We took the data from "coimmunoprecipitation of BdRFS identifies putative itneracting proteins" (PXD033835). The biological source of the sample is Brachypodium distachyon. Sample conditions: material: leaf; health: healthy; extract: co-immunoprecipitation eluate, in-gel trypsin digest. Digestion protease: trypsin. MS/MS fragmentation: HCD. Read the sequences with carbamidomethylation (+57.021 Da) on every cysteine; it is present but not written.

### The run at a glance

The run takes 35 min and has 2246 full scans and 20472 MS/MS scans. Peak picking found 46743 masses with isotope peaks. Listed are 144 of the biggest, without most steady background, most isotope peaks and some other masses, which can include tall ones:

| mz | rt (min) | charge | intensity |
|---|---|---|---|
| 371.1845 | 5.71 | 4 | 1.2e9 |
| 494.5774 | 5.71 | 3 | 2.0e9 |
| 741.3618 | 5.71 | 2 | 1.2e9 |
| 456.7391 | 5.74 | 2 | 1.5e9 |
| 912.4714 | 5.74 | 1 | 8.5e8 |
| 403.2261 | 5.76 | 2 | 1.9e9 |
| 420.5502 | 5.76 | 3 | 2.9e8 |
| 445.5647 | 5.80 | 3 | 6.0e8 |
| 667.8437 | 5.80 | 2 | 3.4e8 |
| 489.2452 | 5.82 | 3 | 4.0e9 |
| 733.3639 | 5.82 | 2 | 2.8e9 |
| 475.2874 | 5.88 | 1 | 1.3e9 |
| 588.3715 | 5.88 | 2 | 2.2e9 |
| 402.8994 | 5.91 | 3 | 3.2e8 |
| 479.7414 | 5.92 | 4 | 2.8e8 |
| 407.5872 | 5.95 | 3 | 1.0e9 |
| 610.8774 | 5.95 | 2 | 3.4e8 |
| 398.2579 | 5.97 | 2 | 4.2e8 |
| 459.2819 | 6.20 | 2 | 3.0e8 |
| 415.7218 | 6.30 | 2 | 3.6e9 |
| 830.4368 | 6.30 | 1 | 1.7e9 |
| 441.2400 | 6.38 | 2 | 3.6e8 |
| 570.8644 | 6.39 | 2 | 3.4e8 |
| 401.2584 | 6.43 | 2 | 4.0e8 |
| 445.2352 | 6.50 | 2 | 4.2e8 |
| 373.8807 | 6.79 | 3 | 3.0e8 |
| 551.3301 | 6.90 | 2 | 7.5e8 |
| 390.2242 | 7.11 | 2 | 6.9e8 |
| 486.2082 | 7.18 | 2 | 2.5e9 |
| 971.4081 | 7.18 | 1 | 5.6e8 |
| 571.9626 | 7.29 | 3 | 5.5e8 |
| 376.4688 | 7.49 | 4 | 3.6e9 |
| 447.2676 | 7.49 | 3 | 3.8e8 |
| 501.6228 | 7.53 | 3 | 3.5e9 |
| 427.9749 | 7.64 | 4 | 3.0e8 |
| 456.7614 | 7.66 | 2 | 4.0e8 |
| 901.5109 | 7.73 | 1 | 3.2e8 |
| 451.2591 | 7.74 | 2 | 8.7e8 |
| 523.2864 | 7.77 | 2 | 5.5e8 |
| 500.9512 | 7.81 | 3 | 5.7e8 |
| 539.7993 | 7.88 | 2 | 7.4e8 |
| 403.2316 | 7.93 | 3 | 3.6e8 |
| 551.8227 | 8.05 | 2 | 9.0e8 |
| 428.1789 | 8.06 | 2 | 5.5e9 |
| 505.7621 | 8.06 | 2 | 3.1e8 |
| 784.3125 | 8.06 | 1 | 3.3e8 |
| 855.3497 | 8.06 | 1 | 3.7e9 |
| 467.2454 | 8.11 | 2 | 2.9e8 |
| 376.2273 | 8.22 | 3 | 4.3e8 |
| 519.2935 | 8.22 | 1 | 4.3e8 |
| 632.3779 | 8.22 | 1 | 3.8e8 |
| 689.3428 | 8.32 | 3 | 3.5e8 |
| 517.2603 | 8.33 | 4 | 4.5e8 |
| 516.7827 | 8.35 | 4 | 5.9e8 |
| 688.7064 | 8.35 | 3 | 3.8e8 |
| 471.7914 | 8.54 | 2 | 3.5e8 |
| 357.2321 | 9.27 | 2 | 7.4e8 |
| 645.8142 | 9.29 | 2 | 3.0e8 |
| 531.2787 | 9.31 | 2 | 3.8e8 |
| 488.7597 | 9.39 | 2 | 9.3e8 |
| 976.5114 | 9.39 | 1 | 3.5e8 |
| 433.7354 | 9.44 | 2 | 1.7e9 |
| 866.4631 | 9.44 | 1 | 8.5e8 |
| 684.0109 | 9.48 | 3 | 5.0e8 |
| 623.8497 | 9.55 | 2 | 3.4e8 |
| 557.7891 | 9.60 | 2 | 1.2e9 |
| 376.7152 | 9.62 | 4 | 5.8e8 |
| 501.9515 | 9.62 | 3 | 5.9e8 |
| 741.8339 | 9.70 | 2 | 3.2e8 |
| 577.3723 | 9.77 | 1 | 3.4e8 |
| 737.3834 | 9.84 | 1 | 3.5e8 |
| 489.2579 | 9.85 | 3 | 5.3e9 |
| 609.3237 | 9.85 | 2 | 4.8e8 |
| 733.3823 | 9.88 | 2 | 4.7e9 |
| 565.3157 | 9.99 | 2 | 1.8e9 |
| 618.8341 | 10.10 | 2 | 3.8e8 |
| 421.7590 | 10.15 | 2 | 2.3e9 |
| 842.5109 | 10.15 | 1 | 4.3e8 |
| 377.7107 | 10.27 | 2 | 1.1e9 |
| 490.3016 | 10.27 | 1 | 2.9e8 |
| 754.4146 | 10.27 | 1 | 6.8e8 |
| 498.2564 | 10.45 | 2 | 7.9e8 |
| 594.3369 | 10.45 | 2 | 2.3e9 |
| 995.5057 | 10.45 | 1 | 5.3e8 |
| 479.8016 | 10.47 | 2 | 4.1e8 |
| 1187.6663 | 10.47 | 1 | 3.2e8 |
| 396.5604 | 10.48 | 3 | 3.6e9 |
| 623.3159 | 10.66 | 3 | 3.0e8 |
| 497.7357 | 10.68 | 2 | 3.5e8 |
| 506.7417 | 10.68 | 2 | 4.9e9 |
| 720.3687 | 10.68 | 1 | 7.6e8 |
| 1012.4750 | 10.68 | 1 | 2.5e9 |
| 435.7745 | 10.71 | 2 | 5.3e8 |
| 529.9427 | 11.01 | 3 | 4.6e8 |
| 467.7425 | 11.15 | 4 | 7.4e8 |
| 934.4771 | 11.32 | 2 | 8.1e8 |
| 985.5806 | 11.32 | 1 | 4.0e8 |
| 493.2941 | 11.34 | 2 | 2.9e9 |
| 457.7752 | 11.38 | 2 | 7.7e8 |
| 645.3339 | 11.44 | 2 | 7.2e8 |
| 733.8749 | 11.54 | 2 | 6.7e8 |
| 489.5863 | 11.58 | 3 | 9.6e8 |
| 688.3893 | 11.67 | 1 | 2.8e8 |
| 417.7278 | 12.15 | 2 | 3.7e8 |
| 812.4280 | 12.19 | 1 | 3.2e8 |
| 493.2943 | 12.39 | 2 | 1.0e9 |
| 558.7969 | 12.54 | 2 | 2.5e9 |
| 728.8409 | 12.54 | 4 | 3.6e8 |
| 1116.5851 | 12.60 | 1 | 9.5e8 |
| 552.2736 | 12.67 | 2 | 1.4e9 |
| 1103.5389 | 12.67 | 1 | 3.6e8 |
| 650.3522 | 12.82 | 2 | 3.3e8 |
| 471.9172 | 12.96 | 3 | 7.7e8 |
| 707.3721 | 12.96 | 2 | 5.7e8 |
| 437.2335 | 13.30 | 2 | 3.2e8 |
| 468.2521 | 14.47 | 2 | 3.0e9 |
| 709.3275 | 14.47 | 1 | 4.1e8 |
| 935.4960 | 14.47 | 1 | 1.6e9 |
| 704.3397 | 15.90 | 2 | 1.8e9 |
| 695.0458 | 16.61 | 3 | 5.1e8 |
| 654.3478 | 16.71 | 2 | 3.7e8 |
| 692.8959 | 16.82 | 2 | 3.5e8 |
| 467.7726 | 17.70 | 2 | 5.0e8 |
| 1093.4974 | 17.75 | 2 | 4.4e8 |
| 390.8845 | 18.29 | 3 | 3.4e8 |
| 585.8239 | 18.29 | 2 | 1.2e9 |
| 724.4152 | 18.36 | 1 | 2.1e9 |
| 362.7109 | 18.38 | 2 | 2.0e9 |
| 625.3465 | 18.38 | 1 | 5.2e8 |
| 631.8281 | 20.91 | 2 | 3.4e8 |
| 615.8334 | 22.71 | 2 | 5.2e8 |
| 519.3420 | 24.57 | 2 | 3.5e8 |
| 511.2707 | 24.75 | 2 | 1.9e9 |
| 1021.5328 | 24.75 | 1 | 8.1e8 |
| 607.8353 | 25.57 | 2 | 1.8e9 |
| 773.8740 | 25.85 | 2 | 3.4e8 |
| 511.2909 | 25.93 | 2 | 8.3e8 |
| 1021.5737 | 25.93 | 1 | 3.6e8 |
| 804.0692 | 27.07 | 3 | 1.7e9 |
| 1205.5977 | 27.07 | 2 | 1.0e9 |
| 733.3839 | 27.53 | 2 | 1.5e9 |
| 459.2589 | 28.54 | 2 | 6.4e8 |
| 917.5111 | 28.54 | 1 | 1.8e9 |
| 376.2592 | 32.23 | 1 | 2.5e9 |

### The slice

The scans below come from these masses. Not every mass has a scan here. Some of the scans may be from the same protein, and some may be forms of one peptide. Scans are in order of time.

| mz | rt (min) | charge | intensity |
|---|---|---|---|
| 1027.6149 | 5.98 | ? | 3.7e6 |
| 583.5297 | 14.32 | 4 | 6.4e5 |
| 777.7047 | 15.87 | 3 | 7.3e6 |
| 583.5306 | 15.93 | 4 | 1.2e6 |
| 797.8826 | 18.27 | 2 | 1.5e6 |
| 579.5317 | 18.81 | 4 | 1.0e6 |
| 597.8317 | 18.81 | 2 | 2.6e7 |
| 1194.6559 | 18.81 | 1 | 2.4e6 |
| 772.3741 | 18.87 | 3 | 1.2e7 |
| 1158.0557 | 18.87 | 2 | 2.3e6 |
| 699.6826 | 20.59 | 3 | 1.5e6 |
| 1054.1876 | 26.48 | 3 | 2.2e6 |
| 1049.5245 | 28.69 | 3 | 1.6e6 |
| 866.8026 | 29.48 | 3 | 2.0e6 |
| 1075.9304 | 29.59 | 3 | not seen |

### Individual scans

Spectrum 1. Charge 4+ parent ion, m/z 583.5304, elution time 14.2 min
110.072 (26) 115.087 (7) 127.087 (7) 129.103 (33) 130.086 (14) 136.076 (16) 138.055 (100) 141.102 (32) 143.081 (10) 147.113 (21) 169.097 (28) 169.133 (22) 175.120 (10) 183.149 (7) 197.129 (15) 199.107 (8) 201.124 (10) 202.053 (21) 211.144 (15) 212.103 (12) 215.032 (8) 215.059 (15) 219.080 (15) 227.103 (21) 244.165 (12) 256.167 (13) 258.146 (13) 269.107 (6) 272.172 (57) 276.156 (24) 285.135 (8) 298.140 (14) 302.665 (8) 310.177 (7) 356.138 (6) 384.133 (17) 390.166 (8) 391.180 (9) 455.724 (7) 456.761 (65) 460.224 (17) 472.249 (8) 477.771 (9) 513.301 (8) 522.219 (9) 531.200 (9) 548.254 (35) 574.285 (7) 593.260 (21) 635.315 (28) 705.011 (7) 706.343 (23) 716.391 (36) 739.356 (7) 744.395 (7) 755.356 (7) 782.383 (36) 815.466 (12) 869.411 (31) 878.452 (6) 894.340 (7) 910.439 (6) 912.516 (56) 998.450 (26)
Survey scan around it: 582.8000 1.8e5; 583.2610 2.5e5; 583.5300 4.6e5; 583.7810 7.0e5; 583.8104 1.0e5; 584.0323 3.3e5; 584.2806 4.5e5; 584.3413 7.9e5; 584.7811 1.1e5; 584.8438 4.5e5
Interpreted peaks: 129.103 y(1)-H2O, 147.113 y(1), 136.076 Imm-Y, 219.080 b(2), 130.086 y(1)-NH3, 705.011 y(19)+++, 739.356 y(7), 310.177 y(2)
What it could be:
- AM[+15.9949]PNMLM[+15.9949]FRPADGKETAGAYK	0.35
- AM[+15.9949]PNM[+15.9949]LMFRPADGKETAGAYK	0.25
Positional isomers that this scan does not fully resolve.
From: transketolase (LOC100837200, I1H1V5), if the peptide is right

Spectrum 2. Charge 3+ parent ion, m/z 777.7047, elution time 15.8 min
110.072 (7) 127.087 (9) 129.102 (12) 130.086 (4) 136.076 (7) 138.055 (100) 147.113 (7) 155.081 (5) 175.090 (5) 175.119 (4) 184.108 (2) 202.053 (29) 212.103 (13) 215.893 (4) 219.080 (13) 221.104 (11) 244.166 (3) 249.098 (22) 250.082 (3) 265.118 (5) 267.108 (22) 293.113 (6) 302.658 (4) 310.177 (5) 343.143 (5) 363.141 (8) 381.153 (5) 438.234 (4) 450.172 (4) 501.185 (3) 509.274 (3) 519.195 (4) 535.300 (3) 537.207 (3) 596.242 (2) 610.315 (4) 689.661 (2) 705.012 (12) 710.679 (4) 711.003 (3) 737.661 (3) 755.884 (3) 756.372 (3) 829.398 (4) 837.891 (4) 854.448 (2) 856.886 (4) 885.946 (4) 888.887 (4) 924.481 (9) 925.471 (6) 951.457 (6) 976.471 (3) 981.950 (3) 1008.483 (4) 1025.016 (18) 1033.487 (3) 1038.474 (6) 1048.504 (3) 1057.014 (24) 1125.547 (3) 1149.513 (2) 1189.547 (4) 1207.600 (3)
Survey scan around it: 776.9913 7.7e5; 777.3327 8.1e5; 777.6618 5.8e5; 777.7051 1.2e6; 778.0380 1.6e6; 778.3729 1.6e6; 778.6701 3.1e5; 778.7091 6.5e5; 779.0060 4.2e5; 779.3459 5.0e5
Interpreted peaks: 1057.014 y(19)++, 1025.016 y(19)-CH4SO++, 219.080 b(2), 705.012 y(19)+++, 129.102 y(1)-H2O, 924.481 y(9), 136.076 Imm-Y, 147.113 y(1), 951.457 y(17)++, 155.081 b(2)-CH4SO, 310.177 y(2), 343.143 int PNM, 1008.483 y(18)++, 438.234 y(4), 610.315 y(6), 130.086 y(1)-NH3, 829.398 y(15)++, 885.946 y(16)++, 755.884 y(14)++, 756.372 parent-CH4SO+++, 509.274 y(5), 1048.504 y(19)-NH3++, 1207.600 y(12)
What it could be:
- AM[+15.9949]PNMLM[+15.9949]FRPADGKETAGAYK	0.98
From: transketolase (LOC100837200, I1H1V5)

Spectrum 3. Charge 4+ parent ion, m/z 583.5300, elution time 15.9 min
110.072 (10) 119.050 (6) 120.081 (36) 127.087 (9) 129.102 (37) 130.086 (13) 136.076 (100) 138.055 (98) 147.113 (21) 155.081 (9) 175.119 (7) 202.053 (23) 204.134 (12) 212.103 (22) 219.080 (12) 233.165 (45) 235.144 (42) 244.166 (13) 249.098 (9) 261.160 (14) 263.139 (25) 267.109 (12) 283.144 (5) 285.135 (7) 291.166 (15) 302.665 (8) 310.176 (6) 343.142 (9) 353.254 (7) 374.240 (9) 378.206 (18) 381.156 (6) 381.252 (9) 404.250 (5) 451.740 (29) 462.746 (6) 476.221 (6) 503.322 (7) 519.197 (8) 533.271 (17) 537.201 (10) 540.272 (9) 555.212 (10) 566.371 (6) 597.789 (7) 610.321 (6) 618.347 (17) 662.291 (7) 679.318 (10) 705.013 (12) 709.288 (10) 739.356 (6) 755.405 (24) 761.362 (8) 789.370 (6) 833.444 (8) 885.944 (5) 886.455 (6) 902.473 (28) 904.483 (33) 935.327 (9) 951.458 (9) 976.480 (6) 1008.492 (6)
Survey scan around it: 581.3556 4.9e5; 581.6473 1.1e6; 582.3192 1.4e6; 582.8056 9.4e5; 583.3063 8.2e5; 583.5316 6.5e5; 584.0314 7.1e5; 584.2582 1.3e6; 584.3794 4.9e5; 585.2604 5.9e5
Same neutral mass as scan 2, at another charge and at about the same time. The peaks in common include scan 2's b(2), y(1), y(2), y(6), y(16)++, y(17)++, y(18)++ and y(19)+++.
Interpreted peaks: 136.076 Imm-Y, 129.102 y(1)-H2O, 120.081 Imm-F, 147.113 y(1), 130.086 y(1)-NH3, 219.080 b(2), 705.013 y(19)+++, 155.081 b(2)-CH4SO, 951.458 y(17)++, 343.142 int PNM, 1008.492 y(18)++, 739.356 y(7), 610.321 y(6), 462.746 y(9)++, 310.176 y(2), 885.944 y(16)++
What it could be:
- AM[+15.9949]PNMLM[+15.9949]FRPADGKETAGAYK	0.80
- AM[+15.9949]PNM[+15.9949]LMFRPADGKETAGAYK	0.05
Positional isomers that this scan does not fully resolve.
From: transketolase (LOC100837200, I1H1V5)

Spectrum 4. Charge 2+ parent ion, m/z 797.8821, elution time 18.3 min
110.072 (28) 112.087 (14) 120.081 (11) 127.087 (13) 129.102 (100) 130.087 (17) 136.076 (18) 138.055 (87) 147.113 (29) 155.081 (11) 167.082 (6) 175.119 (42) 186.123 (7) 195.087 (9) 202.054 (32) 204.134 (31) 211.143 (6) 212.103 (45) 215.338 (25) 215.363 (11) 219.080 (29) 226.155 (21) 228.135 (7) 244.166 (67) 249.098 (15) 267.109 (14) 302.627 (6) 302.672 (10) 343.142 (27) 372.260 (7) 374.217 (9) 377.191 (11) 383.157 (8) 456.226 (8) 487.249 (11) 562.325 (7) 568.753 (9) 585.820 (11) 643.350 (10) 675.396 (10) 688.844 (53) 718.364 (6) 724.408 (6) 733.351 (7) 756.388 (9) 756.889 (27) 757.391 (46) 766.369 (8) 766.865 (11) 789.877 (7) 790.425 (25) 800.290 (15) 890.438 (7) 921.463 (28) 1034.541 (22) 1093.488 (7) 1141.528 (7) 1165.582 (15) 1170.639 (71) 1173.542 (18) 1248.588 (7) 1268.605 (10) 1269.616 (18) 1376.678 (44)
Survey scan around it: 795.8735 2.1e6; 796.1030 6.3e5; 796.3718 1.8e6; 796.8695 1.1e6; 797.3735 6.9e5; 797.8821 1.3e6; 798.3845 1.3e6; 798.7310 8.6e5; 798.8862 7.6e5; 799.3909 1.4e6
Compared with scan 2, this peptide measures about 736.34 Da lighter. Recurring here: that scan's b(2) and y(1). Shifted by that mass, divided by the ion's charge: scan 2's y(19)++ to 688.844 (y(12)++ here).
Interpreted peaks: 129.102 y(1)-H2O, 688.844 y(12)++, 1376.678 y(12), 204.134 y(2), 219.080 b(2), 147.113 y(1), 921.463 y(8), 343.142 int PNM, 790.425 y(7), 1034.541 y(9), 130.087 y(1)-NH3, 1165.582 y(10), 112.087 Imm-R-NH3, 155.081 b(2)-CH4SO, 120.081 Imm-F, 487.249 y(5), 643.350 y(6), 456.226 int PNML, 186.123 y(2)-H2O
What it could be:
- AM[+15.9949]PNMLMFRPADGK	0.99
From: transketolase (LOC100837200, I1H1V5)

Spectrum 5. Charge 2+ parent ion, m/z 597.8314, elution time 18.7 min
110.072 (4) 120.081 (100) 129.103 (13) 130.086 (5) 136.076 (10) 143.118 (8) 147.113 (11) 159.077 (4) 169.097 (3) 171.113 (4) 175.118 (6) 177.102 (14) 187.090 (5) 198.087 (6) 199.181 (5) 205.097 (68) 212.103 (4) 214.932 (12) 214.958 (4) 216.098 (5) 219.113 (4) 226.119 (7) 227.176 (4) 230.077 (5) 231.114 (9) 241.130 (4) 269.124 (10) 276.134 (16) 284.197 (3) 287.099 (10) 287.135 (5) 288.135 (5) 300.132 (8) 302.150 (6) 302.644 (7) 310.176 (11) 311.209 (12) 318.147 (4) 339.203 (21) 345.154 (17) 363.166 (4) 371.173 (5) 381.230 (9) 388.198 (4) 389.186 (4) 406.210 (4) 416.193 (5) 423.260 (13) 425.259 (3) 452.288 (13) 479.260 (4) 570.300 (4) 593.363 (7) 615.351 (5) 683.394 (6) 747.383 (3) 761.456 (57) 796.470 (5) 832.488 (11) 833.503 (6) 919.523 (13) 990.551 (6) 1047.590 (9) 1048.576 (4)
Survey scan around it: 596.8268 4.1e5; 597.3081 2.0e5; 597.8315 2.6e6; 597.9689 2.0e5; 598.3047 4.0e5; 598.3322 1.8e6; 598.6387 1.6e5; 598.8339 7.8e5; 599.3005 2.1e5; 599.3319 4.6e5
Interpreted peaks: 120.081 Imm-F, 205.097 b(2), 761.456 y(7), 339.203 int PAGI, 345.154 b(4)-H2O, 276.134 b(3), 177.102 a(2), 423.260 y(3), 452.288 int PAGII, 129.103 y(1)-H2O, 919.523 y(9), 147.113 y(1), 832.488 y(8), 310.176 y(2), 136.076 Imm-Y, 381.230 y(7)++, 1047.590 y(11), 143.118 int GI-CO, 226.119 int PAG, 593.363 y(5), 198.087 int GAS-H2O, 990.551 y(10), 287.135 int GASA, 216.098 int GAS, 187.090 b(2)-H2O, 416.193 b(5)-H2O, 615.351 int PAGIIY, 130.086 y(1)-NH3, 199.181 int II-CO, 159.077 int AS, 171.113 int GI, 227.176 int II, 363.166 b(4), 169.097 int AP, 284.197 int GII
What it could be:
- FGASAPAGIIYK	0.99
From: transketolase (LOC100837200, I1H1V5)

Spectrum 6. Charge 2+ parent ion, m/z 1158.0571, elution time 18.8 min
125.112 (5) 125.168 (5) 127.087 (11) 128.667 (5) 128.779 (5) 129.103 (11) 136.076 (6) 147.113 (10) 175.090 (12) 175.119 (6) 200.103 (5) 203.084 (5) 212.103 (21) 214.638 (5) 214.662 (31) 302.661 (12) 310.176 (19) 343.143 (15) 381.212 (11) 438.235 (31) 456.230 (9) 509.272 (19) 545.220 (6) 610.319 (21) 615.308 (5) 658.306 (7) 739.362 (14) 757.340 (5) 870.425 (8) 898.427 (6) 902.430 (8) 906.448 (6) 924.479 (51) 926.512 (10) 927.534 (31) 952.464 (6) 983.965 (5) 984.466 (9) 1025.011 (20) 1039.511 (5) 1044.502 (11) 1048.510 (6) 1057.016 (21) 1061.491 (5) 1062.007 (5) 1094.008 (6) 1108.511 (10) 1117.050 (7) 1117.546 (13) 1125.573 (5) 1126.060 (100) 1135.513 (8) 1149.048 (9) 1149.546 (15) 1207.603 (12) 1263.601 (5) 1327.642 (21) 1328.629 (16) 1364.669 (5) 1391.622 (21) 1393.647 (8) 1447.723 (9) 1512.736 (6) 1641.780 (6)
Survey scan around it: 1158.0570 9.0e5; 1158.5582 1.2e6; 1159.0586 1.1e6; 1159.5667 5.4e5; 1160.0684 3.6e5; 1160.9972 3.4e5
Compared with scan 2, the neutral mass is about 15.99 Da lighter. Shared peaks include that scan's y(1), y(2), y(4), y(5), y(6), y(9), y(12) and y(19)++. Shifted by that mass: that scan's b(2) to 203.084.
Interpreted peaks: 1126.060 parent-CH4SO++, 924.479 y(9), 438.235 y(4), 610.319 y(6), 1391.622 b(12), 1057.016 y(19)++, 1025.011 y(19)-CH4SO++, 310.176 y(2), 509.272 y(5), 1149.546 parent-NH3++, 343.143 int MPN, 739.362 y(7), 175.090 a(2), 1207.603 y(12), 129.103 y(1)-H2O, 381.212 y(3), 1108.511 b(9), 147.113 y(1), 1149.048 parent-H2O++, 456.230 int PNML, 658.306 b(6), 1641.780 b(15)-CH4SO, 545.220 b(5), 136.076 Imm-Y, 1048.510 y(19)-NH3++, 1512.736 b(14)-CH4SO, 203.084 b(2), 200.103 int AGA, 1039.511 y(10)
What it could be:
- AMPNMLM[+15.9949]FRPADGKETAGAYK	0.98
From: transketolase (LOC100837200, I1H1V5)

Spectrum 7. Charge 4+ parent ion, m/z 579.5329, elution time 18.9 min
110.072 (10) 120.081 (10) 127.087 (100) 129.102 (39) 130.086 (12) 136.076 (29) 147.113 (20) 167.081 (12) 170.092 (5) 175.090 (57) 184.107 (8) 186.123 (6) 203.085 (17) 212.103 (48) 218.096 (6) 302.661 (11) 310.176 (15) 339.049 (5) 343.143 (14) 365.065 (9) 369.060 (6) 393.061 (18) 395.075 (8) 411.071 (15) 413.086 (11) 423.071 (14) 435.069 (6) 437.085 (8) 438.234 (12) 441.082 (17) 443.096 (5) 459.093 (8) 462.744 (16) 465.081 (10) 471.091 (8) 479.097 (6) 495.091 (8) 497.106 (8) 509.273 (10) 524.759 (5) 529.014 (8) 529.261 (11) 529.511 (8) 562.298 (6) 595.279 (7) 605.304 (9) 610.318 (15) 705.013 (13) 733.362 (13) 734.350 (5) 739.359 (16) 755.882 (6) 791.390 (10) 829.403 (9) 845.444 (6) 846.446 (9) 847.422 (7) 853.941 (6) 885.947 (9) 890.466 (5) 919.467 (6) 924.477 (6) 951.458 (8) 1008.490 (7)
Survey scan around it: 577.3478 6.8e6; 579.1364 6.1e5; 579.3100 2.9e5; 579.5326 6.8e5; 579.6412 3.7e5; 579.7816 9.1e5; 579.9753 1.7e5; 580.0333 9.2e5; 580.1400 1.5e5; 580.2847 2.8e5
The same neutral mass as scan 6, in a different charge state and at about the same time. Shared peaks include that scan's b(2), y(1), y(2), y(4), y(5), y(6), y(7) and y(9).
Interpreted peaks: 175.090 a(2), 129.102 y(1)-H2O, 136.076 Imm-Y, 147.113 y(1), 203.085 b(2), 739.359 y(7), 462.744 y(9)++, 610.318 y(6), 310.176 y(2), 343.143 int MPN, 705.013 y(19)+++, 130.086 y(1)-NH3, 438.234 y(4), 529.261 y(19)++++ M+1, 509.273 y(5), 120.081 Imm-F, 885.947 y(16)++, 829.403 y(15)++, 529.511 y(19)++++ M+2, 951.458 y(17)++, 529.014 y(19)++++, 1008.490 y(18)++, 755.882 y(14)++, 853.941 y(16)-CH4SO++, 924.477 y(9), 919.467 y(17)-CH4SO++
What it could be:
- AMPNMLM[+15.9949]FRPADGKETAGAYK	0.98
From: transketolase (LOC100837200, I1H1V5)

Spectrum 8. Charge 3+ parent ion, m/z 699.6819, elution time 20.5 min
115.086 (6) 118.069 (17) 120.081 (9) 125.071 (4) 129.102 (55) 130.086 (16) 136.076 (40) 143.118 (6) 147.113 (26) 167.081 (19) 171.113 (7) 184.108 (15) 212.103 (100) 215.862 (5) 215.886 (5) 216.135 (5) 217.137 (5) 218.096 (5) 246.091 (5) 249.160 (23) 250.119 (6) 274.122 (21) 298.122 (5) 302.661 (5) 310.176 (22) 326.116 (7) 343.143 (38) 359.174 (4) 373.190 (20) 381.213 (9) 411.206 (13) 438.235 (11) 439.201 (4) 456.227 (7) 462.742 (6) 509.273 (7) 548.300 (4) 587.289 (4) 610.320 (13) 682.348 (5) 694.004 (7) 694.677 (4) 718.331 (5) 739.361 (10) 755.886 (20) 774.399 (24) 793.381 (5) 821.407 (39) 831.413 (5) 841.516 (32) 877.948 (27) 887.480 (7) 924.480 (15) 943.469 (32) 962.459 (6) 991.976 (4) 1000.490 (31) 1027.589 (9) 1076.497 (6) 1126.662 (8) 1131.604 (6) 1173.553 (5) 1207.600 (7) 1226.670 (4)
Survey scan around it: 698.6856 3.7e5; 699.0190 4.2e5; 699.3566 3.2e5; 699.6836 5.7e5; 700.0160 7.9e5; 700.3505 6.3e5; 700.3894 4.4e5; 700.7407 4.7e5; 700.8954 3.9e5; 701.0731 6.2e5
Relative to scan 6, the neutral mass is about 218.08 Da lighter. Recurring here: that scan's y(2), y(3), y(4), y(5), y(6), y(7), y(9) and y(12). Moved by the same mass: that scan's b(12) to 1173.553 (b(10) here).
Interpreted peaks: 212.103 b(2), 129.102 y(1)-H2O, 136.076 Imm-Y, 821.407 y(15)++, 343.143 b(3), 943.469 y(17)++, 1000.490 y(18)++, 877.948 y(16)++, 147.113 y(1), 310.176 y(2), 755.886 y(14)++, 130.086 y(1)-NH3, 184.108 a(2), 924.480 y(9), 610.320 y(6), 438.235 y(4), 739.361 y(7), 120.081 Imm-F, 381.213 y(3), 1207.600 y(12), 694.004 parent-NH3+++, 456.227 b(4), 326.116 b(3)-NH3, 509.273 y(5), 462.742 y(9)++, 1173.553 b(10), 246.091 int NM, 682.348 y(13)++, 218.096 int NM-CO, 548.300 int LMFR, 359.174 int NML, 439.201 b(4)-NH3, 991.976 y(18)-NH3++
What it could be:
- PNMLMFRPADGKETAGAYK	0.99
From: transketolase (LOC100837200, I1H1V5)

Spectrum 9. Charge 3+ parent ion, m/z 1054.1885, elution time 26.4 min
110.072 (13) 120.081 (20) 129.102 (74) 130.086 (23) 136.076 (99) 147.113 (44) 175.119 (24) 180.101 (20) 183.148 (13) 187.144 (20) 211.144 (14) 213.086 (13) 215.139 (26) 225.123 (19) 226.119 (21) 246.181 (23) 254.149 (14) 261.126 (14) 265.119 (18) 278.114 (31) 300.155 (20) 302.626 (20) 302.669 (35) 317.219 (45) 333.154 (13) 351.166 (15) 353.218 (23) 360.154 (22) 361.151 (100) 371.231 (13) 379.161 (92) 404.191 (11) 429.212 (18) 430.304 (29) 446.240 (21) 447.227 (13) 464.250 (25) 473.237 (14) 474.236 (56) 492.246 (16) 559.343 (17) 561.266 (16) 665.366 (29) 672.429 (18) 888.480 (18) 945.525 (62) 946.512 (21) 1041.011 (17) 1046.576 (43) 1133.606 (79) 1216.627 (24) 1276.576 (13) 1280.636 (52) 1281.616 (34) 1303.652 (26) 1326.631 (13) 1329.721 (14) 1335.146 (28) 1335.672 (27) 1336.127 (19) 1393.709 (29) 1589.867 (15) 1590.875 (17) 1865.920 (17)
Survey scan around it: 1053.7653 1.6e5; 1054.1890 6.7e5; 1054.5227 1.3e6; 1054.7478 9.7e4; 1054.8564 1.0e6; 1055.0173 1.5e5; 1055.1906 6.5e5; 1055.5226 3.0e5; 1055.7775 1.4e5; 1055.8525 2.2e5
Interpreted peaks: 361.151 b(4)-H2O, 136.076 Imm-Y, 379.161 b(4), 1133.606 y(11), 129.102 y(1)-H2O, 945.525 y(9), 474.236 b(5)-H2O, 1280.636 y(12), 317.219 y(3), 147.113 y(1), 1046.576 y(10), 278.114 b(3), 430.304 y(4), 1335.146 y(25)++, 215.139 int TI, 464.250 a(5), 130.086 y(1)-NH3, 246.181 y(2), 360.154 int PDF, 187.144 int TI-CO, 120.081 Imm-F, 672.429 y(6), 265.119 int YT, 559.343 y(5), 561.266 b(6)-H2O, 492.246 b(5), 351.166 a(4), 1329.721 y(13)-CH4SO, 473.237 int PDFI, 261.126 int IM[+15.9949], 213.086 int PD, 1326.631 y(25)-NH3++
What it could be:
- GGYTISDNSTGNKPDFIIM[+15.9949]STGSELEIAVK	0.99
From: transketolase (LOC100837200, I1H1V5)

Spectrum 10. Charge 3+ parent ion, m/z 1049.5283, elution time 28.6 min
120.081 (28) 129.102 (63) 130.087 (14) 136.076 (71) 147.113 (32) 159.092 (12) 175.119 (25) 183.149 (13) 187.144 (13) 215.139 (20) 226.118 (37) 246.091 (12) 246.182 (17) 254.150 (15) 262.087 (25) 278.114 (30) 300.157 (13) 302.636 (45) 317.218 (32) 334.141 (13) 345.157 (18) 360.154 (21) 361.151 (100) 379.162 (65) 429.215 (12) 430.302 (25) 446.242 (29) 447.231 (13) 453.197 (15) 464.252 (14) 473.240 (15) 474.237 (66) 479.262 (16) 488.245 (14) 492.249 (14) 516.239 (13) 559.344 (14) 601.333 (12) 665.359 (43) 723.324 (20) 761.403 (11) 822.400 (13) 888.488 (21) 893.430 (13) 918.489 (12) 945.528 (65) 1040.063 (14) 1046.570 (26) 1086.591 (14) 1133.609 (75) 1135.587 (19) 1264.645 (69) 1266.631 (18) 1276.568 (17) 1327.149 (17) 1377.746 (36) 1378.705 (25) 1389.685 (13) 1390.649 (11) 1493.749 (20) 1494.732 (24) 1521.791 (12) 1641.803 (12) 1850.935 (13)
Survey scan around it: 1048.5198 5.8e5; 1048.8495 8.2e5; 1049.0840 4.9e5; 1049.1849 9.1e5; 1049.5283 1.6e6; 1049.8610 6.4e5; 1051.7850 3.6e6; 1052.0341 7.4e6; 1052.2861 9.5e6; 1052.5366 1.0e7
Interpreted peaks: 361.151 b(4)-H2O, 1133.609 y(11), 136.076 Imm-Y, 1264.645 y(12), 474.237 b(5)-H2O, 945.528 y(9), 379.162 b(4), 129.102 y(1)-H2O, 1377.746 y(13), 147.113 y(1), 317.218 y(3), 278.114 b(3), 120.081 Imm-F, 1046.570 y(10), 430.302 y(4), 888.488 y(8), 360.154 int PDF, 215.139 int TI, 1327.149 y(25)++, 246.182 y(2), 473.240 int PDFI, 559.344 y(5), 130.087 y(1)-NH3, 492.249 b(5), 464.252 a(5), 187.144 int TI-CO
What it could be:
- GGYTISDNSTGNKPDFIIMSTGSELEIAVK isolated at M+2	0.90
From: transketolase (LOC100837200, I1H1V5)

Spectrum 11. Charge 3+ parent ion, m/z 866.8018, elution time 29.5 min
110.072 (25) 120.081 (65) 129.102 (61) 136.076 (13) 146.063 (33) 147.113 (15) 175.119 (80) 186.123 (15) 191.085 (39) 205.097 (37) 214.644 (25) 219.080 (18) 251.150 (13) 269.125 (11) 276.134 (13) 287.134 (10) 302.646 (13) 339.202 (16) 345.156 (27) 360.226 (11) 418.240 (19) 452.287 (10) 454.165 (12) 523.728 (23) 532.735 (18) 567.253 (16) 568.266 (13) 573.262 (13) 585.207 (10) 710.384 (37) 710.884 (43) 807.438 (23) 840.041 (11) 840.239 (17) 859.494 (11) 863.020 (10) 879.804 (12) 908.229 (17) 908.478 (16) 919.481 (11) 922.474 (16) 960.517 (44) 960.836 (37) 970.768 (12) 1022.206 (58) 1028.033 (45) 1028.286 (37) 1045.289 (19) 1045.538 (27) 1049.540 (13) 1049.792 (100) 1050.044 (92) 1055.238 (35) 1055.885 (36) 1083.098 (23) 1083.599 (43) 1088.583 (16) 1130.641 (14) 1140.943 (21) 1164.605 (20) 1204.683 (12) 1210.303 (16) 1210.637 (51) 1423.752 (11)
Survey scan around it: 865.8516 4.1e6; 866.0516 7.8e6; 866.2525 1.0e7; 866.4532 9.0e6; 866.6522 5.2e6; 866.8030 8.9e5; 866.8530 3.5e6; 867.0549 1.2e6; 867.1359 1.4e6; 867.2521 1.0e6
Compared with scan 5, this peptide measures about 1403.74 Da heavier. Recurring here: scan 5's b(2), b(3) and y(1). Moved by the same mass, divided by the ion's charge: that scan's y(7)++ to 1083.098 (y(21)++ here).
Interpreted peaks: 120.081 Imm-F, 129.102 y(1)-H2O, 1083.599 y(21)++ M+1, 205.097 b(2), 345.156 b(4)-H2O, 1083.098 y(21)++, 147.113 y(1), 1130.641 y(12), 136.076 Imm-Y, 276.134 b(3), 360.226 y(4), 859.494 y(9)
What it could be:
- FGASAPAGIIYKEYGITAESVIAAAK	0.90
From: transketolase (LOC100837200, I1H1V5)

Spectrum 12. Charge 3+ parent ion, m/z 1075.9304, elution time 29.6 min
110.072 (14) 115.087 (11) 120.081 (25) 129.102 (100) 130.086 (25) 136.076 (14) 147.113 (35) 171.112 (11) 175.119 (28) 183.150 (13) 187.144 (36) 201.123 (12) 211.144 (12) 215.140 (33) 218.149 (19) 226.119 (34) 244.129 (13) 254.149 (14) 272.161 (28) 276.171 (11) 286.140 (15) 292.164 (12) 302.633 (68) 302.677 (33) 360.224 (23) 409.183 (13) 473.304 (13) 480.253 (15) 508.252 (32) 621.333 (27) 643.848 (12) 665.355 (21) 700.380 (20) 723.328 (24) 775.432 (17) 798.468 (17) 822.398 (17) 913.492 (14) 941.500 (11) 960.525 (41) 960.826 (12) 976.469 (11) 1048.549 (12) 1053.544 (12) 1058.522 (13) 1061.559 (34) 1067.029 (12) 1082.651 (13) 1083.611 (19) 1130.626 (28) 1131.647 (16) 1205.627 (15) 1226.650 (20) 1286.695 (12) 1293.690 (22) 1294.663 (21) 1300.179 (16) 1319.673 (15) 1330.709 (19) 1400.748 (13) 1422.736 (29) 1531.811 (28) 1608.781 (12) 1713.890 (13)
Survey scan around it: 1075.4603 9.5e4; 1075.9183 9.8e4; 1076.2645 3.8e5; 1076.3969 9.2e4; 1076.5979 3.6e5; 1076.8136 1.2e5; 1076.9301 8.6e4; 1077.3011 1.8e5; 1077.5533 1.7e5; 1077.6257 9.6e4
Against scan 11, the neutral mass is about 627.39 Da heavier. Shared peaks include that scan's y(1), y(4) and y(12).
Interpreted peaks: 129.102 y(1)-H2O, 960.525 y(10), 187.144 a(2), 147.113 y(1), 1061.559 b(11), 226.119 int PAG, 215.140 b(2), 1422.736 y(14), 1130.626 y(12), 1531.811 b(31)-NH3++, 272.161 b(3), 130.086 y(1)-NH3, 120.081 Imm-F, 360.224 y(4), 1293.690 y(13), 700.380 b(15)++, 218.149 y(2), 775.432 b(7), 286.140 int GID, 254.149 b(3)-H2O, 136.076 Imm-Y, 1713.890 y(16), 473.304 y(5), 244.129 int DK, 292.164 int YK, 1048.549 b(20)++, 201.123 y(2)-NH3, 643.848 b(14)++, 1286.695 b(14), 276.171 int KF, 171.112 int IG
What it could be:
- TIGIDKFGASAPAGIIYKEYGITAESVIAAAK	0.90
From: transketolase (LOC100837200, I1H1V5)

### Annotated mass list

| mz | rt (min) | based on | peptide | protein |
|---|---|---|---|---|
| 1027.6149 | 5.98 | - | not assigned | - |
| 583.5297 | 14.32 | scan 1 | AM[+15.9949]PNMLM[+15.9949]FRPADGKETAGAYK (only a guess) | transketolase (I1H1V5), if the peptide is right |
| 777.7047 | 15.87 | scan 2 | AM[+15.9949]PNMLM[+15.9949]FRPADGKETAGAYK | transketolase (I1H1V5) |
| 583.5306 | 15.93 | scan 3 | AM[+15.9949]PNMLM[+15.9949]FRPADGKETAGAYK (site uncertain) | transketolase (I1H1V5) |
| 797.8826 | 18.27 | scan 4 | AM[+15.9949]PNMLMFRPADGK | transketolase (I1H1V5) |
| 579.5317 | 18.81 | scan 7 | AMPNMLM[+15.9949]FRPADGKETAGAYK | transketolase (I1H1V5) |
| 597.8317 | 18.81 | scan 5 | FGASAPAGIIYK | transketolase (I1H1V5) |
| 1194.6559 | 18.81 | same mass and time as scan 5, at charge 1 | FGASAPAGIIYK | transketolase (I1H1V5) |
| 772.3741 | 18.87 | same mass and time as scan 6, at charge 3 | AMPNMLM[+15.9949]FRPADGKETAGAYK | transketolase (I1H1V5) |
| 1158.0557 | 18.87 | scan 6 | AMPNMLM[+15.9949]FRPADGKETAGAYK | transketolase (I1H1V5) |
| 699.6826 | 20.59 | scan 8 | PNMLMFRPADGKETAGAYK | transketolase (I1H1V5) |
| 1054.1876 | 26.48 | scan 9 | GGYTISDNSTGNKPDFIIM[+15.9949]STGSELEIAVK | transketolase (I1H1V5) |
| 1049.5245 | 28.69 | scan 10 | GGYTISDNSTGNKPDFIIMSTGSELEIAVK isolated at M+2 | transketolase (I1H1V5) |
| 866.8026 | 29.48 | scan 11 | FGASAPAGIIYKEYGITAESVIAAAK | transketolase (I1H1V5) |
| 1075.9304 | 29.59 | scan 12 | TIGIDKFGASAPAGIIYKEYGITAESVIAAAK | transketolase (I1H1V5) |

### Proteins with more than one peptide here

- Scans 2, 3, 4, 5, 6, 7, 8, 9, 10, 11 and 12: 7 peptides of transketolase (LOC100837200, I1H1V5). These scans cover residues 563-583, 616-645 and 708-739 of its 741 residues. Scan 1 may belong here too.